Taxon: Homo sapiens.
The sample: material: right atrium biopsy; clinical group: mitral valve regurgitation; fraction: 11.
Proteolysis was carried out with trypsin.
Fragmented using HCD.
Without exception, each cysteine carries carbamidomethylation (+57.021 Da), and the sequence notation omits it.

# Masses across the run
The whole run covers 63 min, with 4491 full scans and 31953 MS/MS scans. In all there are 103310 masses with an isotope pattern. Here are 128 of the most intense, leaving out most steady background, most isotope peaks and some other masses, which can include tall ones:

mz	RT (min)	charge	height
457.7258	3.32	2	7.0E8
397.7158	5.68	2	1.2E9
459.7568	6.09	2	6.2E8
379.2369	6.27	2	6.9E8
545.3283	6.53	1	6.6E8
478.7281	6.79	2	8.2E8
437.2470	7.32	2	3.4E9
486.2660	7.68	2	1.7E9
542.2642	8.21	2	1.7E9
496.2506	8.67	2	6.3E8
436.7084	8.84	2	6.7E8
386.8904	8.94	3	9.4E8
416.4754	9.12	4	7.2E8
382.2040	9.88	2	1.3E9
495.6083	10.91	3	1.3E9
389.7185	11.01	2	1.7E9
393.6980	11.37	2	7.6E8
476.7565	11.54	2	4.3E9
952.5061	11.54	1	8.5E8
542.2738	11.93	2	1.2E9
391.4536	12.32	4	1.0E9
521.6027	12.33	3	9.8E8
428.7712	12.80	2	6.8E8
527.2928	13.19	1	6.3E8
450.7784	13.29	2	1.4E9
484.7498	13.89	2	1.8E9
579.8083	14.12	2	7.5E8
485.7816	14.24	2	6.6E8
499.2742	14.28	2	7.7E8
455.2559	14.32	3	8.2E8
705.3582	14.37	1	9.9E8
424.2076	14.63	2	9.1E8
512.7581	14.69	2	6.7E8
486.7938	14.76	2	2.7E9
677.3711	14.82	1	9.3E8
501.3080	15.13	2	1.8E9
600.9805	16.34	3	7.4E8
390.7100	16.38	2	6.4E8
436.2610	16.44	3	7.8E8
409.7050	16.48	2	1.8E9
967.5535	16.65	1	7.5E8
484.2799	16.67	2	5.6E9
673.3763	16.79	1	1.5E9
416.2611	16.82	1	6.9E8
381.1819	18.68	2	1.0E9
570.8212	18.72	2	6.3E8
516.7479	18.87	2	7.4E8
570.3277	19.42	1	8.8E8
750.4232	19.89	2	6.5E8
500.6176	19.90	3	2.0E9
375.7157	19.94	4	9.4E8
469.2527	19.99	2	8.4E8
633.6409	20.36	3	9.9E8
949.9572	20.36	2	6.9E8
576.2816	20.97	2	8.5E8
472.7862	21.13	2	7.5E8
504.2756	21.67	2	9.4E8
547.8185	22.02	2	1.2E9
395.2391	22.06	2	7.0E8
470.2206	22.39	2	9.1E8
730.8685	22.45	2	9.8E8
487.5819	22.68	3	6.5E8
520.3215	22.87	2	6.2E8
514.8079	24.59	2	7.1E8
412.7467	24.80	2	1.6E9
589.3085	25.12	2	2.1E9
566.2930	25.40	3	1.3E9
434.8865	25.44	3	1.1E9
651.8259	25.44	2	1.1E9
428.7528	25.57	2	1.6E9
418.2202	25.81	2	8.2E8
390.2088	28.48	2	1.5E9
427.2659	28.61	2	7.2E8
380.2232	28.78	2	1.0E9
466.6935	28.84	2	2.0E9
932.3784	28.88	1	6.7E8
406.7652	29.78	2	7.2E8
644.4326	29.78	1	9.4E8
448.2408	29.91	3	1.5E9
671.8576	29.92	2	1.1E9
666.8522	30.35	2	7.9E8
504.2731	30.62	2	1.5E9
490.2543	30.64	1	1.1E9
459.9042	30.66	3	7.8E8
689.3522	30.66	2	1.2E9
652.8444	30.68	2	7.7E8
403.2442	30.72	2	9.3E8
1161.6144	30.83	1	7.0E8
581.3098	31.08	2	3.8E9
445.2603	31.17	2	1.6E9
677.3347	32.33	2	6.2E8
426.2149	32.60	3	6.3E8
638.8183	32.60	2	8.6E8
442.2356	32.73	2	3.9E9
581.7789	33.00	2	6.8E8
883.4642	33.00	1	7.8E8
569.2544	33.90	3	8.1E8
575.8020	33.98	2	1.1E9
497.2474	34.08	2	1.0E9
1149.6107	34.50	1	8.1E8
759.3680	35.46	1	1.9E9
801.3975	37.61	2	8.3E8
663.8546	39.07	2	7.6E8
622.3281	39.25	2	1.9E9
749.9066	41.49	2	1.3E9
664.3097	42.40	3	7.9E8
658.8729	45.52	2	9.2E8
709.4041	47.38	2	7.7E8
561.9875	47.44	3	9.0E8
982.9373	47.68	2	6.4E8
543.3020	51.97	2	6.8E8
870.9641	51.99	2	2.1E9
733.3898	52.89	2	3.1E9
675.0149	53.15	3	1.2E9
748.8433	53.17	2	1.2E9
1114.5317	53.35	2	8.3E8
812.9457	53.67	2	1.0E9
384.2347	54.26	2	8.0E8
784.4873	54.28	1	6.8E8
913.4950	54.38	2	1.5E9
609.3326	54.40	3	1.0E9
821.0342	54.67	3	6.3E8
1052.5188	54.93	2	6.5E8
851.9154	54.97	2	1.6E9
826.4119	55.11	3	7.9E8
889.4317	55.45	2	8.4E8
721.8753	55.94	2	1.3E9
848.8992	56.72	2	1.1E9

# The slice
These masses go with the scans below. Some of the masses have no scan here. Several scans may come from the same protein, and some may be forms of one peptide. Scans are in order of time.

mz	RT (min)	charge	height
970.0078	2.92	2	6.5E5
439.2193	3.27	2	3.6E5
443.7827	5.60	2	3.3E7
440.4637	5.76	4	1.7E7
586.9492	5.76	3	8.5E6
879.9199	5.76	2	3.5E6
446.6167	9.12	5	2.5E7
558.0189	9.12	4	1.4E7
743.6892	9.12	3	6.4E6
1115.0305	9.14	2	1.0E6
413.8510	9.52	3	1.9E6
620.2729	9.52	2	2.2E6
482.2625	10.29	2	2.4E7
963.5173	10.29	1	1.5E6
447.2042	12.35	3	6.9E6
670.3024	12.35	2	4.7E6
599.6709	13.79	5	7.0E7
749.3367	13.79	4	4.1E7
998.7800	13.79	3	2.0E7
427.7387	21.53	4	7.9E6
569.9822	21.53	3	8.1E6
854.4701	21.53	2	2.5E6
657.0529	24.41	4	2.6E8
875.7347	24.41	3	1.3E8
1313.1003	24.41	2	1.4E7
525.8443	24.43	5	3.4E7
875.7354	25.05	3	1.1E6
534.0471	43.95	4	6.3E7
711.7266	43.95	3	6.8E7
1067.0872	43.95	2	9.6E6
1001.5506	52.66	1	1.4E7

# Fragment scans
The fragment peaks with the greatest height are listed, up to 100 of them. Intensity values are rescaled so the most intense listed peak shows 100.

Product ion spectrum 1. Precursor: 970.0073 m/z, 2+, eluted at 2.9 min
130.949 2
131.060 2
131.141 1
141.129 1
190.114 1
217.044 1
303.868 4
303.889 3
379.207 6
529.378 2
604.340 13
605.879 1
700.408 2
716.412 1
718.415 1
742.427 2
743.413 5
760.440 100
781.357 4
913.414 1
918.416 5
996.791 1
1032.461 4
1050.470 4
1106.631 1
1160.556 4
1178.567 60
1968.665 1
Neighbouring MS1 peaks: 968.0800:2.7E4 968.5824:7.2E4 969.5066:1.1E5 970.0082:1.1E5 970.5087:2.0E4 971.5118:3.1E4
Best hit: not identified

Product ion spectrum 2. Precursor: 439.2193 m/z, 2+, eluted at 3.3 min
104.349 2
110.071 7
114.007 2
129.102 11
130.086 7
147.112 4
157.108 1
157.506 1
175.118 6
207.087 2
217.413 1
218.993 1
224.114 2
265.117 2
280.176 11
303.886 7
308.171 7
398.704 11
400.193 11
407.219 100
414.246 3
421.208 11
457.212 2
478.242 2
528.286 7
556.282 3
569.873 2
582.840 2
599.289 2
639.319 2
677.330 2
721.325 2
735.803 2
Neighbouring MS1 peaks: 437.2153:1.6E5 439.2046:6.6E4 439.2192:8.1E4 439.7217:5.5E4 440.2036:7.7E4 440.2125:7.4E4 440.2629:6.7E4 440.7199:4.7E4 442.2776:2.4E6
Best hit: RGADGVM[+15.9949]R
Certainty: 0.90
Protein: Phosphatidylinositol-binding clathrin assembly protein (PICALM, Q13492)
Matched peaks:
y1 175.12
y4 478.24
y7 721.33
b4 400.19
b5 457.21
b6 556.28
y1-H2O 157.11
y4-CH4SO 414.25
b7-CH4SO 639.32
a6 528.29
prec-CH4SO^2 407.22

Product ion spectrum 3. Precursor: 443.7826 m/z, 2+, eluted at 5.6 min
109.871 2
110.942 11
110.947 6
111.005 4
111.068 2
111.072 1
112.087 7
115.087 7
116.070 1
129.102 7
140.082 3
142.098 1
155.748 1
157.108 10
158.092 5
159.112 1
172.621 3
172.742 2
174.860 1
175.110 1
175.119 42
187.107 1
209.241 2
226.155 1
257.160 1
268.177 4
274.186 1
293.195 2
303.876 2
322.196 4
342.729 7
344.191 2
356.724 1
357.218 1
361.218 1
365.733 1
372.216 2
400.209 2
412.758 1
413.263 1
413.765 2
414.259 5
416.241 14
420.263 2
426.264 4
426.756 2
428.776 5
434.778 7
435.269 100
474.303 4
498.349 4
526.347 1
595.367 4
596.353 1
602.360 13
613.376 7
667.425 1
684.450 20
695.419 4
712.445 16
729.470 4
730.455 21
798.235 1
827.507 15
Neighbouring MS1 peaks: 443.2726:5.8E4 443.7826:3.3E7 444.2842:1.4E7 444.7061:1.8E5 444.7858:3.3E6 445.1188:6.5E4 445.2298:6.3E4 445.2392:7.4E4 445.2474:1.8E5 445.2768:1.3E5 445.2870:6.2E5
Best hit: RKQISVR
Certainty: 0.99
Protein: Glycogen phosphorylase, brain form (PYGB, P11216) (or a close relative)
Matched peaks:
y1 175.12
y2 274.19
y3 361.22
y4 474.30
y5 602.36
y6 730.46
y6^2 365.73
b3 413.26
b4 526.35
b5 613.38
b6 712.45
b6^2 356.72
y1-H2O 157.11
y1-NH3 158.09
y2-NH3 257.16
y3-NH3 344.19
y6-NH3^2 357.22
b2-NH3 268.18
b5-H2O 595.37
b5-NH3 596.35
b6-NH3 695.42
a4 498.35
a6 684.45
prec-H2O^2 434.78
prec-NH3^2 435.27
internal SV-CO 159.11
internal SV 187.11
imm(R-NH3) 112.09

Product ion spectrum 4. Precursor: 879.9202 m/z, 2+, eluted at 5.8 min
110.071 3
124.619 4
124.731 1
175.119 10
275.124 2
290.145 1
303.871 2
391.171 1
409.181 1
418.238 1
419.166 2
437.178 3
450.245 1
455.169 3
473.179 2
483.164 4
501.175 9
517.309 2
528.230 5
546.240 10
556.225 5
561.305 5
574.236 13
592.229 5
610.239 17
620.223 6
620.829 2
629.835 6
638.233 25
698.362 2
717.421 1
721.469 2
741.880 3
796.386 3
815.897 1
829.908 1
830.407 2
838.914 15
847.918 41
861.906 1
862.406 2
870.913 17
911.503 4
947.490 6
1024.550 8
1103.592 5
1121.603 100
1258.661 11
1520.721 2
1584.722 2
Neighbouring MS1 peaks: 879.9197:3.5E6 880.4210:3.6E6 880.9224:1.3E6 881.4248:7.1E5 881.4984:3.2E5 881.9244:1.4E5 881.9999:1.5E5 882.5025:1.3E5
Best hit: EM[+15.9949]SHHPP[+15.9949]GHTVVKDR
Certainty: 0.90
Protein: Sarcoplasmic reticulum histidine-rich calcium-binding protein (HRC, P23327)
Matched peaks:
y1 175.12
y2 290.15
y3 418.24
y4 517.31
y6 717.42
y8 911.50
y9 1024.55
y10 1121.60
y10^2 561.31
y11 1258.66
y11^2 629.84
y12^2 698.36
y13^2 741.88
b4 501.18
b5 638.23
b14 1584.72
y10-H2O 1103.59
y11-H2O^2 620.83
b4-CH4SO 437.18
b4-H2O 483.16
b5-CH4SO 574.24
b5-H2O 620.22
b14-CH4SO 1520.72
a4 473.18
a5 610.24
prec-CH4SO^2 847.92
prec-H2O^2 870.91
internal HH 275.12
internal P[+15.9949]GHT 409.18
imm(H) 110.07

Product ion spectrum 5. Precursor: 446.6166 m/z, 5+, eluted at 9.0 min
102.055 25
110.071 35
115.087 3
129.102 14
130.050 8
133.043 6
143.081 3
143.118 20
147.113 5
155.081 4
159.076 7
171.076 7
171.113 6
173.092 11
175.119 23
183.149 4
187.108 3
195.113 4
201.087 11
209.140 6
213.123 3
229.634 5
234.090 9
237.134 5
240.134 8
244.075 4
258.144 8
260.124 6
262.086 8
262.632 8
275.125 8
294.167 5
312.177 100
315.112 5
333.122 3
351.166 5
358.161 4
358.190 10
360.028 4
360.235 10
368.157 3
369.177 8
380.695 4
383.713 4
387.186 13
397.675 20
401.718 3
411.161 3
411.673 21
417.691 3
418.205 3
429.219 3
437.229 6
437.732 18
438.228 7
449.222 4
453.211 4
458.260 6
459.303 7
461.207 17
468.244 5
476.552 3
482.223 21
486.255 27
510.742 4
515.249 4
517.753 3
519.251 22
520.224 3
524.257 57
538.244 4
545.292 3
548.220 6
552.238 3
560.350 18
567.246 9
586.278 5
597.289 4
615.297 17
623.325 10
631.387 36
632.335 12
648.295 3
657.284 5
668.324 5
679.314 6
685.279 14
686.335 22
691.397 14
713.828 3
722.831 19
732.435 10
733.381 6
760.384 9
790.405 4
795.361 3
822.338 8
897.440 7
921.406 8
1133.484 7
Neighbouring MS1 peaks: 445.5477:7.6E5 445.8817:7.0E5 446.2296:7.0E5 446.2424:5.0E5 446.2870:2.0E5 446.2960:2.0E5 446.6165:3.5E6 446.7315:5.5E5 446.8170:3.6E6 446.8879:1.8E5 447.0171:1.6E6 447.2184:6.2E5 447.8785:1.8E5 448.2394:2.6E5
Best hit: KEEVEAVSGEHHHHVPDHR
Certainty: 0.99
Protein: Sarcoplasmic reticulum histidine-rich calcium-binding protein (HRC, P23327)
Matched peaks:
y1 175.12
y2 312.18
y4 524.26
y4^2 262.63
y5 623.33
y6 760.38
y6^2 380.70
y7 897.44
y7^2 449.22
y8^2 517.75
y9^2 586.28
y11^2 679.31
y11^3 453.21
y12^2 722.83
y12^3 482.22
y13^3 515.25
b2 258.14
b3 387.19
b4 486.26
b5 615.30
b6 686.34
y2-H2O 294.17
y12-H2O^2 713.83
b2-H2O 240.13
b3-H2O 369.18
b4-H2O 468.24
b5-H2O 597.29
b6-H2O 668.32
b14-NH3^2 795.36
a4 458.26
internal AV-CO 143.12
internal AV 171.11
internal EA-CO 173.09
internal VS 187.11
internal EA 201.09
internal HV-CO 209.14
internal HV 237.13
internal HH 275.13
internal EEV 358.16
internal SGEH 411.16
imm(E) 102.06
imm(H) 110.07

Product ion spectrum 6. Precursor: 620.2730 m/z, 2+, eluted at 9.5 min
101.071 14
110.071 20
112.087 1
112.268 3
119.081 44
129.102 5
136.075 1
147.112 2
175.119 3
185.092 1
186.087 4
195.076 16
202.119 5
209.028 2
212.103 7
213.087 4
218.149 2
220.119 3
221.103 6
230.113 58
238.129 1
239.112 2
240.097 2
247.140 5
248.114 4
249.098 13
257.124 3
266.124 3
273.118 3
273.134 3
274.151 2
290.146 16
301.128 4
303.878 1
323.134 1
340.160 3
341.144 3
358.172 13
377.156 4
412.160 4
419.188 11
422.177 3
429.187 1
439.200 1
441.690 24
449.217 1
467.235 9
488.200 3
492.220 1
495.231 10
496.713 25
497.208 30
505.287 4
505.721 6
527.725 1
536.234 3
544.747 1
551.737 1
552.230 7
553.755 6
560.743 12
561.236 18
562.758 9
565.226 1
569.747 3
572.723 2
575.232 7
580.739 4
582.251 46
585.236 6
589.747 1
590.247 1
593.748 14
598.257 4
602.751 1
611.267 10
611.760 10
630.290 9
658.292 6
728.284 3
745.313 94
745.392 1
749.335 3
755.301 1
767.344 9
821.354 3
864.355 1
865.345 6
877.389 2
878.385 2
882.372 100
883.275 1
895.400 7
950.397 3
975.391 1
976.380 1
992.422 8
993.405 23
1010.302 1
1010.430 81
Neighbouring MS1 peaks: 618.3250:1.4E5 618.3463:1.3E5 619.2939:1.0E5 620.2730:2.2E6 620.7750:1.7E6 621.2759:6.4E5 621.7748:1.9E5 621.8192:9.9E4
Best hit: TQQHYYERD
Certainty: 0.99
Protein: Glycogen phosphorylase, brain form (PYGB, P11216)
Matched peaks:
y2 290.15
y3 419.19
y4 582.25
y5 745.31
y6 882.37
y6^2 441.69
y7 1010.43
y7^2 505.72
y8^2 569.75
b2 230.11
b3 358.17
b4 495.23
b5 658.29
b6 821.35
b7 950.40
b8^2 553.76
y2-NH3 273.12
y4-NH3 565.23
y5-NH3 728.28
y6-H2O 864.36
y6-NH3 865.35
y7-H2O 992.42
y7-NH3 993.41
y7-H2O^2 496.71
y7-NH3^2 497.21
y8-H2O^2 560.74
y8-NH3^2 561.24
b2-H2O 212.10
b2-NH3 213.09
b3-H2O 340.16
b3-NH3 341.14
b4-H2O^2 239.11
b8-H2O^2 544.75
a2 202.12
a4 467.24
prec-H2O^2 611.27
prec-NH3^2 611.76
internal QH-CO 238.13
internal QQ 257.12
internal QH 266.12
internal HY-CO 273.13
internal HY 301.13
internal QHY 429.19
imm(Q) 101.07
imm(H) 110.07
imm(R-NH3) 112.09
imm(Y) 136.08

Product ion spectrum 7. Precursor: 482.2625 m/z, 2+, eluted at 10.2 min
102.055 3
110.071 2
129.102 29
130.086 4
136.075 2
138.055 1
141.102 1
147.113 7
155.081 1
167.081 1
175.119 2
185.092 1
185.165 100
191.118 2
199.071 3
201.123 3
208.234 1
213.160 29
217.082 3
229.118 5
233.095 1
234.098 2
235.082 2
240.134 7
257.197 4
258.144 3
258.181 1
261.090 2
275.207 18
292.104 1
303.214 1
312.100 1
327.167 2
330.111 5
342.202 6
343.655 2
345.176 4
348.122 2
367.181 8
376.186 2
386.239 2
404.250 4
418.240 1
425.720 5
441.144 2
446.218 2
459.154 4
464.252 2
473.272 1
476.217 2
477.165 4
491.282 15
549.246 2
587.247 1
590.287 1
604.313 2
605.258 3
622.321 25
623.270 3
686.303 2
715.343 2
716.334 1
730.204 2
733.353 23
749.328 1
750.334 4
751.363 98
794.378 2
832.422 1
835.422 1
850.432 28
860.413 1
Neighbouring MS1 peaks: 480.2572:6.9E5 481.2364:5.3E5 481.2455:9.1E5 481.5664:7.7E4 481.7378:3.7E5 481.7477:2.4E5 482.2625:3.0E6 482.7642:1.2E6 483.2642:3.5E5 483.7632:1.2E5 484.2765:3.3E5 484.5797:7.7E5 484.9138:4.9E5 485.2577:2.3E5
Best hit: LVEMSEKK
Certainty: 0.99
Protein: Sodium/calcium exchanger 1 (SLC8A1, P32418)
Matched peaks:
y1 147.11
y2 275.21
y3 404.25
y4 491.28
y5 622.32
y6 751.36
y6^2 376.19
y7 850.43
y7^2 425.72
b2 213.16
b3 342.20
y1-H2O 129.10
y1-NH3 130.09
y2-H2O 257.20
y2-NH3 258.18
y3-H2O 386.24
y4-H2O 473.27
y5-H2O 604.31
y6-H2O 733.35
y6-H2O^2 367.18
y7-H2O 832.42
a2 185.17
internal SE-H2O 199.07
internal VE-CO 201.12
internal SE 217.08
internal VE 229.12
internal EM-CO 233.10
internal EK-H2O 240.13
internal EK 258.14
internal EM 261.09
internal SEK-H2O 327.17
internal EMS-H2O 330.11
internal SEK 345.18
internal EMS 348.12
internal MSEK 476.22
internal EMSE 477.17
imm(E) 102.06

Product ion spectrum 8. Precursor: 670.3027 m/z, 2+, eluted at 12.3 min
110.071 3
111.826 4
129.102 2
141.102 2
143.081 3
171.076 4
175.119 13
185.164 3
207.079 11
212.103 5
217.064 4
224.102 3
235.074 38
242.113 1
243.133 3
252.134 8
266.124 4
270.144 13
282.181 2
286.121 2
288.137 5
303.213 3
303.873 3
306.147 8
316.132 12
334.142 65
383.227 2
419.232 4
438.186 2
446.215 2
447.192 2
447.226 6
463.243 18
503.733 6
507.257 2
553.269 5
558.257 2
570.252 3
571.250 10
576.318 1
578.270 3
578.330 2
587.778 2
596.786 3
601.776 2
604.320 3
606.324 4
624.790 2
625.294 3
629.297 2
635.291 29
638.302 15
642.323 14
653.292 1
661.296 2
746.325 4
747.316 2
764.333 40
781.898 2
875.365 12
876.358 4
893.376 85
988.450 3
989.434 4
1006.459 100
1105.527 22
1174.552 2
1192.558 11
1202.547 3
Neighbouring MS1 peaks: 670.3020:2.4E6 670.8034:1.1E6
Best hit: M[+15.9949]SVIEEGDCKR
Certainty: 0.99
Protein: Glycogen phosphorylase, brain form (PYGB, P11216)
Matched peaks:
y1 175.12
y2 303.21
y3 463.24
y4 578.27
y5 635.29
y6 764.33
y7 893.38
y7^2 447.19
y8 1006.46
y8^2 503.73
y9 1105.53
y9^2 553.27
y10 1192.56
y10^2 596.79
b2 235.07
b3 334.14
b4 447.23
y3-NH3 446.22
y6-H2O 746.33
y7-H2O 875.37
y7-NH3 876.36
y7-H2O^2 438.19
y8-H2O 988.45
y8-NH3 989.43
y10-H2O 1174.55
y10-H2O^2 587.78
b2-CH4SO 171.08
b2-H2O 217.06
b3-CH4SO 270.14
b3-H2O 316.13
b4-CH4SO 383.23
b5-H2O 558.26
a2 207.08
a3 306.15
a4 419.23
prec-CH4SO^2 638.30
prec-H2O^2 661.30
internal IE 243.13

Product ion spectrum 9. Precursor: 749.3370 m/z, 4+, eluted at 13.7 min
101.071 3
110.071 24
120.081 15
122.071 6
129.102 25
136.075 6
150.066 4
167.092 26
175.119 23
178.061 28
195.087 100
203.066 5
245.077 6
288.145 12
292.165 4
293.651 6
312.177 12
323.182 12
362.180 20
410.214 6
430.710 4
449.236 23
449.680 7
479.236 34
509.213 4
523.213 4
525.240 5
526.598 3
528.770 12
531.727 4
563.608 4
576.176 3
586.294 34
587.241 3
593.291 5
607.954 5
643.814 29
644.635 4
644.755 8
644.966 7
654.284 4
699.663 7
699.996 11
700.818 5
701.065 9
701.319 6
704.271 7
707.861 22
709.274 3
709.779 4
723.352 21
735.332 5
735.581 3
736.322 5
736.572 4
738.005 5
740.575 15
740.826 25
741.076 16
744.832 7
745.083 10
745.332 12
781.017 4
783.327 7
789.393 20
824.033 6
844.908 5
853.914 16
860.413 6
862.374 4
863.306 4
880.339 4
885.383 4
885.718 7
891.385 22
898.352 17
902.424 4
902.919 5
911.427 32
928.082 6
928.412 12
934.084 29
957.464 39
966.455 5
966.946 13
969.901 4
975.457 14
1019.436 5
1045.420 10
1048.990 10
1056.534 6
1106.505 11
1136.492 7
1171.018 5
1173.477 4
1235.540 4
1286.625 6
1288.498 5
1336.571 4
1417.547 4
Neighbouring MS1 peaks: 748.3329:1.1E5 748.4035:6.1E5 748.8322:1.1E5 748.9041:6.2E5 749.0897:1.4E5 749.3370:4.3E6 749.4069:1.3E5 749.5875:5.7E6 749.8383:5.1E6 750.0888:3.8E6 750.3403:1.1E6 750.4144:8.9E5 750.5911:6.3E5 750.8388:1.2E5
Best hit: GHKSDEEDFQDEYKTEVPHHHHHR
Certainty: 0.99
Protein: Sarcoplasmic reticulum histidine-rich calcium-binding protein (HRC, P23327)
Matched peaks:
y1 175.12
y2 312.18
y3 449.24
y4 586.29
y4^2 293.65
y5 723.35
y5^2 362.18
y6 860.41
y6^2 430.71
y7 957.46
y7^2 479.24
y8 1056.53
y8^2 528.77
y9^2 593.29
y10 1286.63
y10^2 643.81
y11^2 707.86
y12^2 789.39
y12^3 526.60
y13^2 853.91
y14^2 911.43
y14^3 607.95
y15^2 975.46
y16^2 1048.99
y16^3 699.66
y17^2 1106.51
y17^3 738.01
y18^2 1171.02
y18^3 781.02
y19^2 1235.54
y19^3 824.03
y20^3 862.37
y21^2 1336.57
y21^3 891.39
y22^3 934.08
y22^4 700.82
b2 195.09
b3 323.18
b4 410.21
b5 525.24
b6 654.28
b7 783.33
b8 898.35
b8^2 449.68
b9 1045.42
b9^2 523.21
b10 1173.48
b10^2 587.24
b11 1288.50
b11^2 644.76
b12 1417.55
b12^2 709.27
b16^2 969.90
b17^2 1019.44
b19^2 1136.49
y13-H2O^2 844.91
y14-H2O^2 902.42
y14-NH3^2 902.92
y15-H2O^2 966.46
y15-NH3^2 966.95
b8-H2O 880.34
a2 167.09
prec-H2O^4 744.83
prec-NH3^4 745.08
internal SD 203.07
internal DE 245.08
internal YK 292.17
imm(Q) 101.07
imm(H) 110.07
imm(F) 120.08
imm(Y) 136.08
y16^3+i 700.00
y22^4+i 701.07
y22^4+2i 701.32
b12^2+i 709.78
prec-NH3^4+i 745.33

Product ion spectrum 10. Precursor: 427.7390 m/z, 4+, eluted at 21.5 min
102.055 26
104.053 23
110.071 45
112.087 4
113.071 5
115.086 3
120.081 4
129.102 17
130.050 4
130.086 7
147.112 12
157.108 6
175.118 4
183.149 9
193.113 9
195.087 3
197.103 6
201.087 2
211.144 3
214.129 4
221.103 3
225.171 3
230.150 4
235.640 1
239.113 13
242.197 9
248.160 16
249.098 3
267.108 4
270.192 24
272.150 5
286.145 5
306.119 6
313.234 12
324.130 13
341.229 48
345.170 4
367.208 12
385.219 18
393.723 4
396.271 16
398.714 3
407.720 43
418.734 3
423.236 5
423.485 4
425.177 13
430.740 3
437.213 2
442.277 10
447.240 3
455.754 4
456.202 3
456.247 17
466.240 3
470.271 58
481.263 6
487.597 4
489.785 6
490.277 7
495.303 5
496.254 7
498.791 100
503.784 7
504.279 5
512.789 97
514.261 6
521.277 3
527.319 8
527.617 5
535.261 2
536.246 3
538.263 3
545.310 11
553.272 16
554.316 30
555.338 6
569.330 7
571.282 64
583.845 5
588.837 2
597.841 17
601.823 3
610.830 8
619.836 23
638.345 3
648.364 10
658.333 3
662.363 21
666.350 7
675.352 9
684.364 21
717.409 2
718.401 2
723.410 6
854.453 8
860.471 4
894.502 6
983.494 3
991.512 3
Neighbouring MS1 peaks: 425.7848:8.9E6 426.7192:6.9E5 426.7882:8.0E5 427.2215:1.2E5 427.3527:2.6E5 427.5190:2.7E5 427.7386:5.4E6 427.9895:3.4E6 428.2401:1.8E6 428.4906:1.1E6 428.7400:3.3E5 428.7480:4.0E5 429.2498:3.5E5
Best hit: RIAEMGRPILGEHTK
Certainty: 0.99
Protein: Sodium/calcium exchanger 1 (SLC8A1, P32418)
Matched peaks:
y1 147.11
y2 248.16
y3 385.22
y3^2 193.11
y4 514.26
y5 571.28
y5^2 286.15
y6 684.36
y8 894.50
y10^2 554.32
y11^2 619.84
b2 270.19
b3 341.23
b4 470.27
b4^2 235.64
b6 658.33
b7^2 407.72
b7^3 272.15
b8^2 456.25
b9^2 512.79
b10^2 569.33
b11^2 597.84
b12^2 662.36
b13^3 487.60
b14^3 521.28
y1-H2O 129.10
y1-NH3 130.09
y2-H2O 230.15
y3-H2O 367.21
y4-H2O 496.25
y5-H2O 553.27
y6-H2O 666.35
y10-H2O^2 545.31
y11-H2O^2 610.83
y12-H2O^2 675.35
b7-H2O^2 398.71
b8-H2O^2 447.24
b9-H2O^2 503.78
b9-NH3^2 504.28
b11-H2O^2 588.84
a2 242.20
a3 313.23
a4 442.28
prec-H2O^4 423.24
prec-NH3^4 423.49
internal PI-CO 183.15
internal AE 201.09
internal PI 211.14
internal GR 214.13
internal HT-H2O 221.10
internal HT 239.11
internal EH-H2O 249.10
internal EH 267.11
internal GEH-H2O 306.12
internal GEH 324.13
internal MGR 345.17
internal GEHT 425.18
internal LGEH 437.21
imm(E) 102.06
imm(M) 104.05
imm(H) 110.07
imm(R-NH3) 112.09

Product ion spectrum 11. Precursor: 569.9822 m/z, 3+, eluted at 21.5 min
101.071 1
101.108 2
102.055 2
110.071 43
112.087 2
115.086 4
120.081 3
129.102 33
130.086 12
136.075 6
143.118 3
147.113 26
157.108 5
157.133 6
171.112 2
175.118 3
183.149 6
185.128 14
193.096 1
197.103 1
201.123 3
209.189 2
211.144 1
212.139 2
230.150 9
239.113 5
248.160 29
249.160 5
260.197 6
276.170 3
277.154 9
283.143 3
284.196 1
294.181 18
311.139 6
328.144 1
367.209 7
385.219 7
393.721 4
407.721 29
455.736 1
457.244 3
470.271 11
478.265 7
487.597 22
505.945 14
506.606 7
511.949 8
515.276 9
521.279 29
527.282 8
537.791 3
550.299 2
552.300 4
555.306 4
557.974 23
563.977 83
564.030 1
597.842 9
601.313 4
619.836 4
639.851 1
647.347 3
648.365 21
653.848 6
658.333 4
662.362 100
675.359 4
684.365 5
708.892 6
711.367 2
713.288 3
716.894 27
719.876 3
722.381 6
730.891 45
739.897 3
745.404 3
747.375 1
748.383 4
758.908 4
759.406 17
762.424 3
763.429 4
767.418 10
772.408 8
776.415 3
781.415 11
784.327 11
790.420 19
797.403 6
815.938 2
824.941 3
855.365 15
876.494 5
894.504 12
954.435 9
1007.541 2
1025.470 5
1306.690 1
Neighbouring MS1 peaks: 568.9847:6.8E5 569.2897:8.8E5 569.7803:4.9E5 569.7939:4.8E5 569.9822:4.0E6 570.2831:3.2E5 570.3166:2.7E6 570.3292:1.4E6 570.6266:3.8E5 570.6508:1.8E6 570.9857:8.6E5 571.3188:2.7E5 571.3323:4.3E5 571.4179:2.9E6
The same neutral mass as scan 10, at another charge and at about the same time. The peaks in common include that scan's b11^2, b12^2, y1, y2, y3, y6, y8 and y11^2.
Best hit: RIAEMGRPILGEHTK
Certainty: 0.99
Protein: Sodium/calcium exchanger 1 (SLC8A1, P32418)
Matched peaks:
y1 147.11
y2 248.16
y3 385.22
y6 684.37
y8 894.50
y11^2 619.84
y13^2 719.88
y14^2 776.42
b4 470.27
b5 601.31
b6 658.33
b7^2 407.72
b11^2 597.84
b12^2 662.36
b13^2 730.89
b14^2 781.42
y1-H2O 129.10
y1-NH3 130.09
y2-H2O 230.15
y3-H2O 367.21
y8-H2O 876.49
y13-NH3^2 711.37
y14-H2O^2 767.42
b7-NH3 797.40
b9-NH3 1007.54
b12-NH3 1306.69
b12-NH3^2 653.85
b13-NH3^2 722.38
b14-H2O^2 772.41
prec-H2O^3 563.98
internal LG-CO 143.12
internal IA-CO 157.13
internal LG 171.11
internal PI-CO 183.15
internal IA 185.13
internal PI 211.14
internal HT 239.11
internal ILG 284.20
internal PILGEH 647.35
imm(K) 101.11
imm(E) 102.06
imm(H) 110.07
imm(R-NH3) 112.09

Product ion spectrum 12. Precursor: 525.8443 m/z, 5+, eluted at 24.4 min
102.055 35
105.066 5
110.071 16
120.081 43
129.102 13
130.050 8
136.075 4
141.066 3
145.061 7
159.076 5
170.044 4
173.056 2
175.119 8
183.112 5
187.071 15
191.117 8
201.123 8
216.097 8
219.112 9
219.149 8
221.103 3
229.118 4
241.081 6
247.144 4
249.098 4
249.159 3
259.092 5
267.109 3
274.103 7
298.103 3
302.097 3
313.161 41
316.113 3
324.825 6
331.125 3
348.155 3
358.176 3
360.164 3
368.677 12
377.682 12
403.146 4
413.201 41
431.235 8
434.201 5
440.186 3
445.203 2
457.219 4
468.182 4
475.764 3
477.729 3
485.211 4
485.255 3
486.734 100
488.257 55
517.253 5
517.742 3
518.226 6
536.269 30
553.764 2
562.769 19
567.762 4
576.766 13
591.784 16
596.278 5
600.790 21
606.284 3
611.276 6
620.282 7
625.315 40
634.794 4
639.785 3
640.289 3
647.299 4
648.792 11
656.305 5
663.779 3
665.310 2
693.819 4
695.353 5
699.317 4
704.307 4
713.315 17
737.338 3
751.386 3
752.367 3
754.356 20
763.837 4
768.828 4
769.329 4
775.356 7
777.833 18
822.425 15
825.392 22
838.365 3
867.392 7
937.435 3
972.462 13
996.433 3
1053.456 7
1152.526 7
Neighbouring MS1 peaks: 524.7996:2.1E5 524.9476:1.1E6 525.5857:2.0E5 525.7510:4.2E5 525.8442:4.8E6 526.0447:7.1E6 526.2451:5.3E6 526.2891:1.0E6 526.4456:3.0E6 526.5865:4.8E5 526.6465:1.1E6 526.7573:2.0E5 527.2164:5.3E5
Best hit: SQDHKVGDEGVSGEEVFAEHGGQAR
Certainty: 0.99
Protein: Sarcoplasmic reticulum histidine-rich calcium-binding protein (HRC, P23327)
Matched peaks:
y1 175.12
y4 431.24
y5 488.26
y6 625.32
y6^2 313.16
y7 754.36
y7^2 377.68
y8 825.39
y8^2 413.20
y9 972.46
y9^2 486.73
y9^3 324.83
y10^2 536.27
y11^2 600.79
y12^2 665.31
y13^2 693.82
y14^2 737.34
b2 216.10
b3 331.13
b4 468.18
b5 596.28
b7 752.37
b8 867.39
b8^2 434.20
b9 996.43
b10 1053.46
b11 1152.53
b11^2 576.77
b12^2 620.28
b13^2 648.79
b14^2 713.32
b15^2 777.83
y7-H2O^2 368.68
y9-H2O^2 477.73
y11-H2O^2 591.78
y12-H2O^2 656.31
b10-H2O^2 518.23
b11-H2O^2 567.76
b12-H2O^2 611.28
b13-H2O^2 639.79
b14-H2O^2 704.31
b15-H2O^2 768.83
b15-NH3^2 769.33
a4 440.19
internal SG 145.06
internal EG-CO 159.08
internal GD 173.06
internal EG 187.07
internal FA-CO 191.12
internal EV-CO 201.12
internal FA 219.11
internal VF-CO 219.15
internal EV 229.12
internal EE-H2O 241.08
internal VF 247.14
internal EH-H2O 249.10
internal EE 259.09
internal EH 267.11
internal SGE 274.10
internal GEE-H2O 298.10
internal GDE 302.10
internal GEE 316.11
internal FAE 348.16
internal SGEE 403.15
internal FAEH 485.21
imm(E) 102.06
imm(H) 110.07
imm(F) 120.08
b13-H2O^2+i 640.29

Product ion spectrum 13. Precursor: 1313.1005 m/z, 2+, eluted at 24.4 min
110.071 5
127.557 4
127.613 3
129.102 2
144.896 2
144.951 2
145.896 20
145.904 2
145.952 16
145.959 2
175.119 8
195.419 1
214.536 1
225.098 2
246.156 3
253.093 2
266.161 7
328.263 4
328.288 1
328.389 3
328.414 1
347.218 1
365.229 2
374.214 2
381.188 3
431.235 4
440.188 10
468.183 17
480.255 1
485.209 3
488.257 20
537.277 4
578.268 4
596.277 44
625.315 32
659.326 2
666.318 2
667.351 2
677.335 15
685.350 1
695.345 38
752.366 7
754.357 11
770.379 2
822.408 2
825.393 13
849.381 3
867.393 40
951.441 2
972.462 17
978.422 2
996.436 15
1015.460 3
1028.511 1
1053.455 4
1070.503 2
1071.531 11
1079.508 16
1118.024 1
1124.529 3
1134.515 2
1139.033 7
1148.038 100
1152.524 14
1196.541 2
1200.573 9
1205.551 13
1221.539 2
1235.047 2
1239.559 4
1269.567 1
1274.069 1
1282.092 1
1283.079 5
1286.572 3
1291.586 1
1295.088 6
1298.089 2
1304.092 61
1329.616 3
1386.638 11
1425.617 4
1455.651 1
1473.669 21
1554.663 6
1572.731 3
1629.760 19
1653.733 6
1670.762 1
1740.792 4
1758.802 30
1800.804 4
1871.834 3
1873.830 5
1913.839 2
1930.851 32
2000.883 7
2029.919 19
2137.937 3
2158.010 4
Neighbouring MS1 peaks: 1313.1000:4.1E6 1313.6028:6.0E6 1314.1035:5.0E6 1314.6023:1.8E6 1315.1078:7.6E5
Same neutral mass as scan 12, in a different charge state and at about the same time. The peaks in common include scan 12's b11, y1, y4, y5, y6, y7, y8 and y9.
Best hit: SQDHKVGDEGVSGEEVFAEHGGQAR
Certainty: 0.99
Protein: Sarcoplasmic reticulum histidine-rich calcium-binding protein (HRC, P23327)
Matched peaks:
y1 175.12
y2 246.16
y3 374.21
y4 431.24
y5 488.26
y6 625.32
y7 754.36
y8 825.39
y9 972.46
y10 1071.53
y11 1200.57
y12 1329.62
y13 1386.64
y14 1473.67
y15 1572.73
y16 1629.76
y17 1758.80
y18 1873.83
y19 1930.85
y20 2029.92
y20^2 1015.46
y21 2158.01
y21^2 1079.51
y22^2 1148.04
y23^2 1205.55
b4 468.18
b5 596.28
b6 695.35
b7 752.37
b8 867.39
b9 996.44
b10 1053.46
b11 1152.52
b12 1239.56
b14 1425.62
b15 1554.66
b16 1653.73
b17 1800.80
b18 1871.83
b19 2000.88
b20 2137.94
y14-H2O 1455.65
y17-H2O 1740.79
y21-H2O^2 1070.50
y22-H2O^2 1139.03
y23-H2O^2 1196.54
b5-H2O 578.27
b6-H2O 677.34
b8-H2O 849.38
b9-H2O 978.42
b11-H2O 1134.52
b12-H2O 1221.54
a4 440.19
a6 667.35
a11 1124.53
prec-H2O^2 1304.09
internal DH-CO 225.10
internal DH 253.09
internal HK 266.16
internal HKV 365.23
internal DHK 381.19
internal DHKV 480.26
internal FAEH 485.21
imm(H) 110.07

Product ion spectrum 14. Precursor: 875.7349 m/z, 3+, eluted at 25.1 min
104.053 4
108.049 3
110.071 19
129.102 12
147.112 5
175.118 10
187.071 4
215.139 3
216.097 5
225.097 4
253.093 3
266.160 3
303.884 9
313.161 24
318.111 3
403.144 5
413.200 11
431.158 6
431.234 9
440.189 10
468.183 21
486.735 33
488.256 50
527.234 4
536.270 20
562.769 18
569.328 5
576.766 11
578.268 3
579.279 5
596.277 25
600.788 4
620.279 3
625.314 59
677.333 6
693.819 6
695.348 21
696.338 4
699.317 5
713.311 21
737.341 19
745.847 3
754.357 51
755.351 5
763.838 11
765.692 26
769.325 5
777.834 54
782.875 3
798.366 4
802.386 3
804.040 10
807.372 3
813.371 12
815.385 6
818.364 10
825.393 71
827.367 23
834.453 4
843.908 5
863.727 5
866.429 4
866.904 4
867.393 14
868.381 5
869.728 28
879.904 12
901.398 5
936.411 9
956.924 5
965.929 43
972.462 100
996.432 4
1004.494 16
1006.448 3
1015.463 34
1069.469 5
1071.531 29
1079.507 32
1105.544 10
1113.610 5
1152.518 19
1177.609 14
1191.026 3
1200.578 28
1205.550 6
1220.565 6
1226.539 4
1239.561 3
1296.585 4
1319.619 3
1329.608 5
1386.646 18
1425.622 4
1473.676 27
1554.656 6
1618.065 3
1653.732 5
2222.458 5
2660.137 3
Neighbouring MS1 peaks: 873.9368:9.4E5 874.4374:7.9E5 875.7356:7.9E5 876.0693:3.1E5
The same neutral mass as scan 12, at another charge. The peaks in common include that scan's y8, y8^2, y9, y9^2, y10^2, y11^2, y13^2 and y14^2.
Best hit: SQDHKVGDEGVSGEEVFAEHGGQAR
Certainty: 0.99
Protein: Sarcoplasmic reticulum histidine-rich calcium-binding protein (HRC, P23327)
Matched peaks:
y1 175.12
y4 431.23
y5 488.26
y6 625.31
y6^2 313.16
y7 754.36
y8 825.39
y8^2 413.20
y9 972.46
y9^2 486.74
y10 1071.53
y10^2 536.27
y11 1200.58
y11^2 600.79
y12 1329.61
y13 1386.65
y13^2 693.82
y14 1473.68
y14^2 737.34
y16^2 815.39
y17^2 879.90
y19^2 965.93
y20^2 1015.46
y21^2 1079.51
y22^3 765.69
y23^2 1205.55
y23^3 804.04
b2 216.10
b4 468.18
b5 596.28
b6 695.35
b8 867.39
b9 996.43
b10^2 527.23
b11 1152.52
b11^2 576.77
b12 1239.56
b12^2 620.28
b13 1296.59
b14 1425.62
b14^2 713.31
b15 1554.66
b15^2 777.83
b16 1653.73
b16^2 827.37
b18^2 936.41
b20^2 1069.47
y19-H2O^2 956.92
y20-H2O^2 1006.45
b5-H2O 578.27
b6-H2O 677.33
b15-NH3^2 769.33
b16-H2O^2 818.36
a4 440.19
prec-H2O^3 869.73
internal EG 187.07
internal DH-CO 225.10
internal DH 253.09
internal HK 266.16
internal SGEE 403.14
imm(H) 110.07

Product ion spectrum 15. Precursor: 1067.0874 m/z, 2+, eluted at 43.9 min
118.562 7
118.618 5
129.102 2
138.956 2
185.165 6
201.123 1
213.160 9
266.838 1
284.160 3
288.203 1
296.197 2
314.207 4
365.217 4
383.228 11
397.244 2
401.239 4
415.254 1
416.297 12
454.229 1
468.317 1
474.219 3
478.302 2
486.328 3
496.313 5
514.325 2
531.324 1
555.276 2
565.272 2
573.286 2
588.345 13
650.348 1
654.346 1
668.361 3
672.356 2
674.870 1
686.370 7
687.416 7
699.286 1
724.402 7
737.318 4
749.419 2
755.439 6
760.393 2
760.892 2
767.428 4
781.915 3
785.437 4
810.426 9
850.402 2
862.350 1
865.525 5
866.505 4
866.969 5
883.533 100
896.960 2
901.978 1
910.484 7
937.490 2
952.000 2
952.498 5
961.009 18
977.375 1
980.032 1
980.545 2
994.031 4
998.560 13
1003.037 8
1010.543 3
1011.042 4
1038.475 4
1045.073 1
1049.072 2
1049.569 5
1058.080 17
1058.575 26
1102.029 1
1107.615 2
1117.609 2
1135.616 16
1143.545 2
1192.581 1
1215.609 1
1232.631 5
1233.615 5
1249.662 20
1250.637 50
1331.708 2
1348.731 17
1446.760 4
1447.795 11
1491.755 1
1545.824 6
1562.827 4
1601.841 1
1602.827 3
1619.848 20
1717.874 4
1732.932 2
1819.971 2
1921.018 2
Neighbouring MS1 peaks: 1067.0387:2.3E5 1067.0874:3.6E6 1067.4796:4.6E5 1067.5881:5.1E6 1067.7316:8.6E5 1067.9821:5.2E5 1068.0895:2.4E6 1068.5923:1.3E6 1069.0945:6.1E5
Best hit: LVTSIGDVVNHDPVVGDRLK
Certainty: 0.99
Protein: Glycogen phosphorylase, brain form (PYGB, P11216)
Matched peaks:
y3 416.30
y4 531.32
y5 588.35
y6 687.42
y8 883.53
y11 1249.66
y12 1348.73
y12^2 674.87
y13 1447.80
y13^2 724.40
y14 1562.83
y14^2 781.92
y15 1619.85
y15^2 810.43
y16 1732.93
y16^2 866.97
y17 1819.97
y17^2 910.48
y18 1921.02
y18^2 961.01
y19^2 1010.54
b2 213.16
b3 314.21
b4 401.24
b5 514.33
b7 686.37
b8 785.44
b11 1135.62
b12 1250.64
b14 1446.76
b15 1545.82
b17 1717.87
b18^2 937.49
b19^2 994.03
y1-H2O 129.10
y8-H2O 865.53
y12-NH3 1331.71
y15-H2O 1601.84
y17-NH3^2 901.98
y18-H2O^2 952.00
y18-NH3^2 952.50
b3-H2O 296.20
b4-H2O 383.23
b5-H2O 496.31
b7-H2O 668.36
b8-H2O 767.43
b9-H2O 866.51
b10-H2O 980.55
b12-H2O 1232.63
b12-NH3 1233.62
a2 185.17
a5 486.33
a11 1107.62
prec-H2O^2 1058.08
prec-NH3^2 1058.58
internal VT 201.12
y19^2+i 1011.04

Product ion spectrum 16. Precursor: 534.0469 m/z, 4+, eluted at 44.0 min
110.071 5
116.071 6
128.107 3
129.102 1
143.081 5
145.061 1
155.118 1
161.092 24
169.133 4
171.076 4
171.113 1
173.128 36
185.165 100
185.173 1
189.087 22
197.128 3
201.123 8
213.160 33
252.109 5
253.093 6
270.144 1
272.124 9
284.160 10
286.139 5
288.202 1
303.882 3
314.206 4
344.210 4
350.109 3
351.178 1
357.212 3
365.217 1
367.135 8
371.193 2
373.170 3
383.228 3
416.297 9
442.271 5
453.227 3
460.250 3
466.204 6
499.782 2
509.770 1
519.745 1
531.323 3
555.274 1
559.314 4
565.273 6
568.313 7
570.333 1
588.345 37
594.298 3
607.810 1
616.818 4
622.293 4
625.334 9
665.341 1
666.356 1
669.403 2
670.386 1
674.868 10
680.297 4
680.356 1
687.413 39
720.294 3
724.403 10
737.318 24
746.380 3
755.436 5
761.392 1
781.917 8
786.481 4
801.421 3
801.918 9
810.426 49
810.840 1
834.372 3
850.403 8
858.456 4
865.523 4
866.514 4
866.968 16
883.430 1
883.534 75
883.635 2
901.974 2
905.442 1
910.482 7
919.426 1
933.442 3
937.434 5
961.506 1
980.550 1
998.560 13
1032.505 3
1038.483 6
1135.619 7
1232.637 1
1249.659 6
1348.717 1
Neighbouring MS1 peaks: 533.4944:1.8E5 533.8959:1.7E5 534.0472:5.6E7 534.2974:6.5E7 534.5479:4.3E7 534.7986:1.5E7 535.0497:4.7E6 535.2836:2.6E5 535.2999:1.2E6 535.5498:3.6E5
Same neutral mass as scan 15, at another charge and at about the same time. The peaks in common include that scan's y8, y11, y12^2, y13^2, y14^2, y15^2, y16^2 and y17^2.
Best hit: LVTSIGDVVNHDPVVGDRLK
Certainty: 0.99
Protein: Glycogen phosphorylase, brain form (PYGB, P11216)
Matched peaks:
y3 416.30
y4 531.32
y5 588.35
y6 687.41
y6^2 344.21
y7 786.48
y8 883.53
y8^2 442.27
y9^2 499.78
y11 1249.66
y11^2 625.33
y12^2 674.87
y13^2 724.40
y14^2 781.92
y15^2 810.43
y16^2 866.97
y17^2 910.48
b2 213.16
b3 314.21
b16^2 801.92
y1-H2O 129.10
y5-H2O 570.33
y6-H2O 669.40
y6-NH3 670.39
y8-H2O 865.52
y12-NH3^2 666.36
y15-H2O^2 801.42
y16-NH3^2 858.46
y17-NH3^2 901.97
b4-H2O 383.23
b12-H2O^2 616.82
b13-H2O^2 665.34
a2 185.17
internal TS-CO 161.09
internal PV-CO 169.13
internal TS-H2O 171.08
internal IG 171.11
internal VT-CO 173.13
internal TS 189.09
internal PV 197.13
internal VT 201.12
internal NH 252.11
internal HD 253.09
internal GDV 272.12
internal IGD 286.14
internal VNH 351.18
internal NHD 367.14
internal GDVV 371.19
internal SIGD 373.17
internal VNHD 466.20
imm(H) 110.07

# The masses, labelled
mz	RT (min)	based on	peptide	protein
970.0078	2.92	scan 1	not assigned	-
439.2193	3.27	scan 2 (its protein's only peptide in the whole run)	RGADGVM[+15.9949]R	PICALM (rests on one peptide)
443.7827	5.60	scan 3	RKQISVR	PYGB (or a close relative)
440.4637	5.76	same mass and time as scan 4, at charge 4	EM[+15.9949]SHHPP[+15.9949]GHTVVKDR	HRC
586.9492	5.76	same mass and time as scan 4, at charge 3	EM[+15.9949]SHHPP[+15.9949]GHTVVKDR	HRC
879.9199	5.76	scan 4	EM[+15.9949]SHHPP[+15.9949]GHTVVKDR	HRC
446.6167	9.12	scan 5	KEEVEAVSGEHHHHVPDHR	HRC
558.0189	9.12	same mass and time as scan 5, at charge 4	KEEVEAVSGEHHHHVPDHR	HRC
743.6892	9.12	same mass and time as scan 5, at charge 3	KEEVEAVSGEHHHHVPDHR	HRC
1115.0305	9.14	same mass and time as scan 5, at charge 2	KEEVEAVSGEHHHHVPDHR	HRC
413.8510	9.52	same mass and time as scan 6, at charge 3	TQQHYYERD	PYGB
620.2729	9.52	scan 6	TQQHYYERD	PYGB
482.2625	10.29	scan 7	LVEMSEKK	SLC8A1
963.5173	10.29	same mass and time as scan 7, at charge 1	LVEMSEKK	SLC8A1
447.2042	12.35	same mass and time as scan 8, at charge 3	M[+15.9949]SVIEEGDCKR	PYGB
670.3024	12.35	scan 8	M[+15.9949]SVIEEGDCKR	PYGB
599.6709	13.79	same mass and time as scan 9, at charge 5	GHKSDEEDFQDEYKTEVPHHHHHR	HRC
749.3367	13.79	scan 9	GHKSDEEDFQDEYKTEVPHHHHHR	HRC
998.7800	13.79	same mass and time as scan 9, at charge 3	GHKSDEEDFQDEYKTEVPHHHHHR	HRC
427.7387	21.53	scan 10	RIAEMGRPILGEHTK	SLC8A1
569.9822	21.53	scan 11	RIAEMGRPILGEHTK	SLC8A1
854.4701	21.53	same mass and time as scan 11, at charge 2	RIAEMGRPILGEHTK	SLC8A1
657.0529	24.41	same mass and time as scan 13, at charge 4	SQDHKVGDEGVSGEEVFAEHGGQAR	HRC
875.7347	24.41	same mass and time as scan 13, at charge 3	SQDHKVGDEGVSGEEVFAEHGGQAR	HRC
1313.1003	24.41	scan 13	SQDHKVGDEGVSGEEVFAEHGGQAR	HRC
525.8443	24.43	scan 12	SQDHKVGDEGVSGEEVFAEHGGQAR	HRC
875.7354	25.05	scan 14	SQDHKVGDEGVSGEEVFAEHGGQAR	HRC
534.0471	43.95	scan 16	LVTSIGDVVNHDPVVGDRLK	PYGB
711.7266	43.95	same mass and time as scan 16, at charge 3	LVTSIGDVVNHDPVVGDRLK	PYGB
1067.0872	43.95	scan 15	LVTSIGDVVNHDPVVGDRLK	PYGB
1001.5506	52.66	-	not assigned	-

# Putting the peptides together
- Scans 3, 6, 8, 15 and 16: 4 peptides of Glycogen phosphorylase, brain form (PYGB, P11216). These scans cover residues 11-17, 71-79, 429-439 and 623-642 of its 843 residues. 1 of the peptides could also come from a close relative.
- Scans 4, 5, 9, 12, 13 and 14: 4 peptides of Sarcoplasmic reticulum histidine-rich calcium-binding protein (HRC, P23327). These scans cover residues 108-132, 326-344, 398-421 and 460-474 of its 699 residues.
- Scans 7, 10 and 11: 2 peptides of Sodium/calcium exchanger 1 (SLC8A1, P32418). These scans cover residues 631-638 and 697-711 of its 973 residues.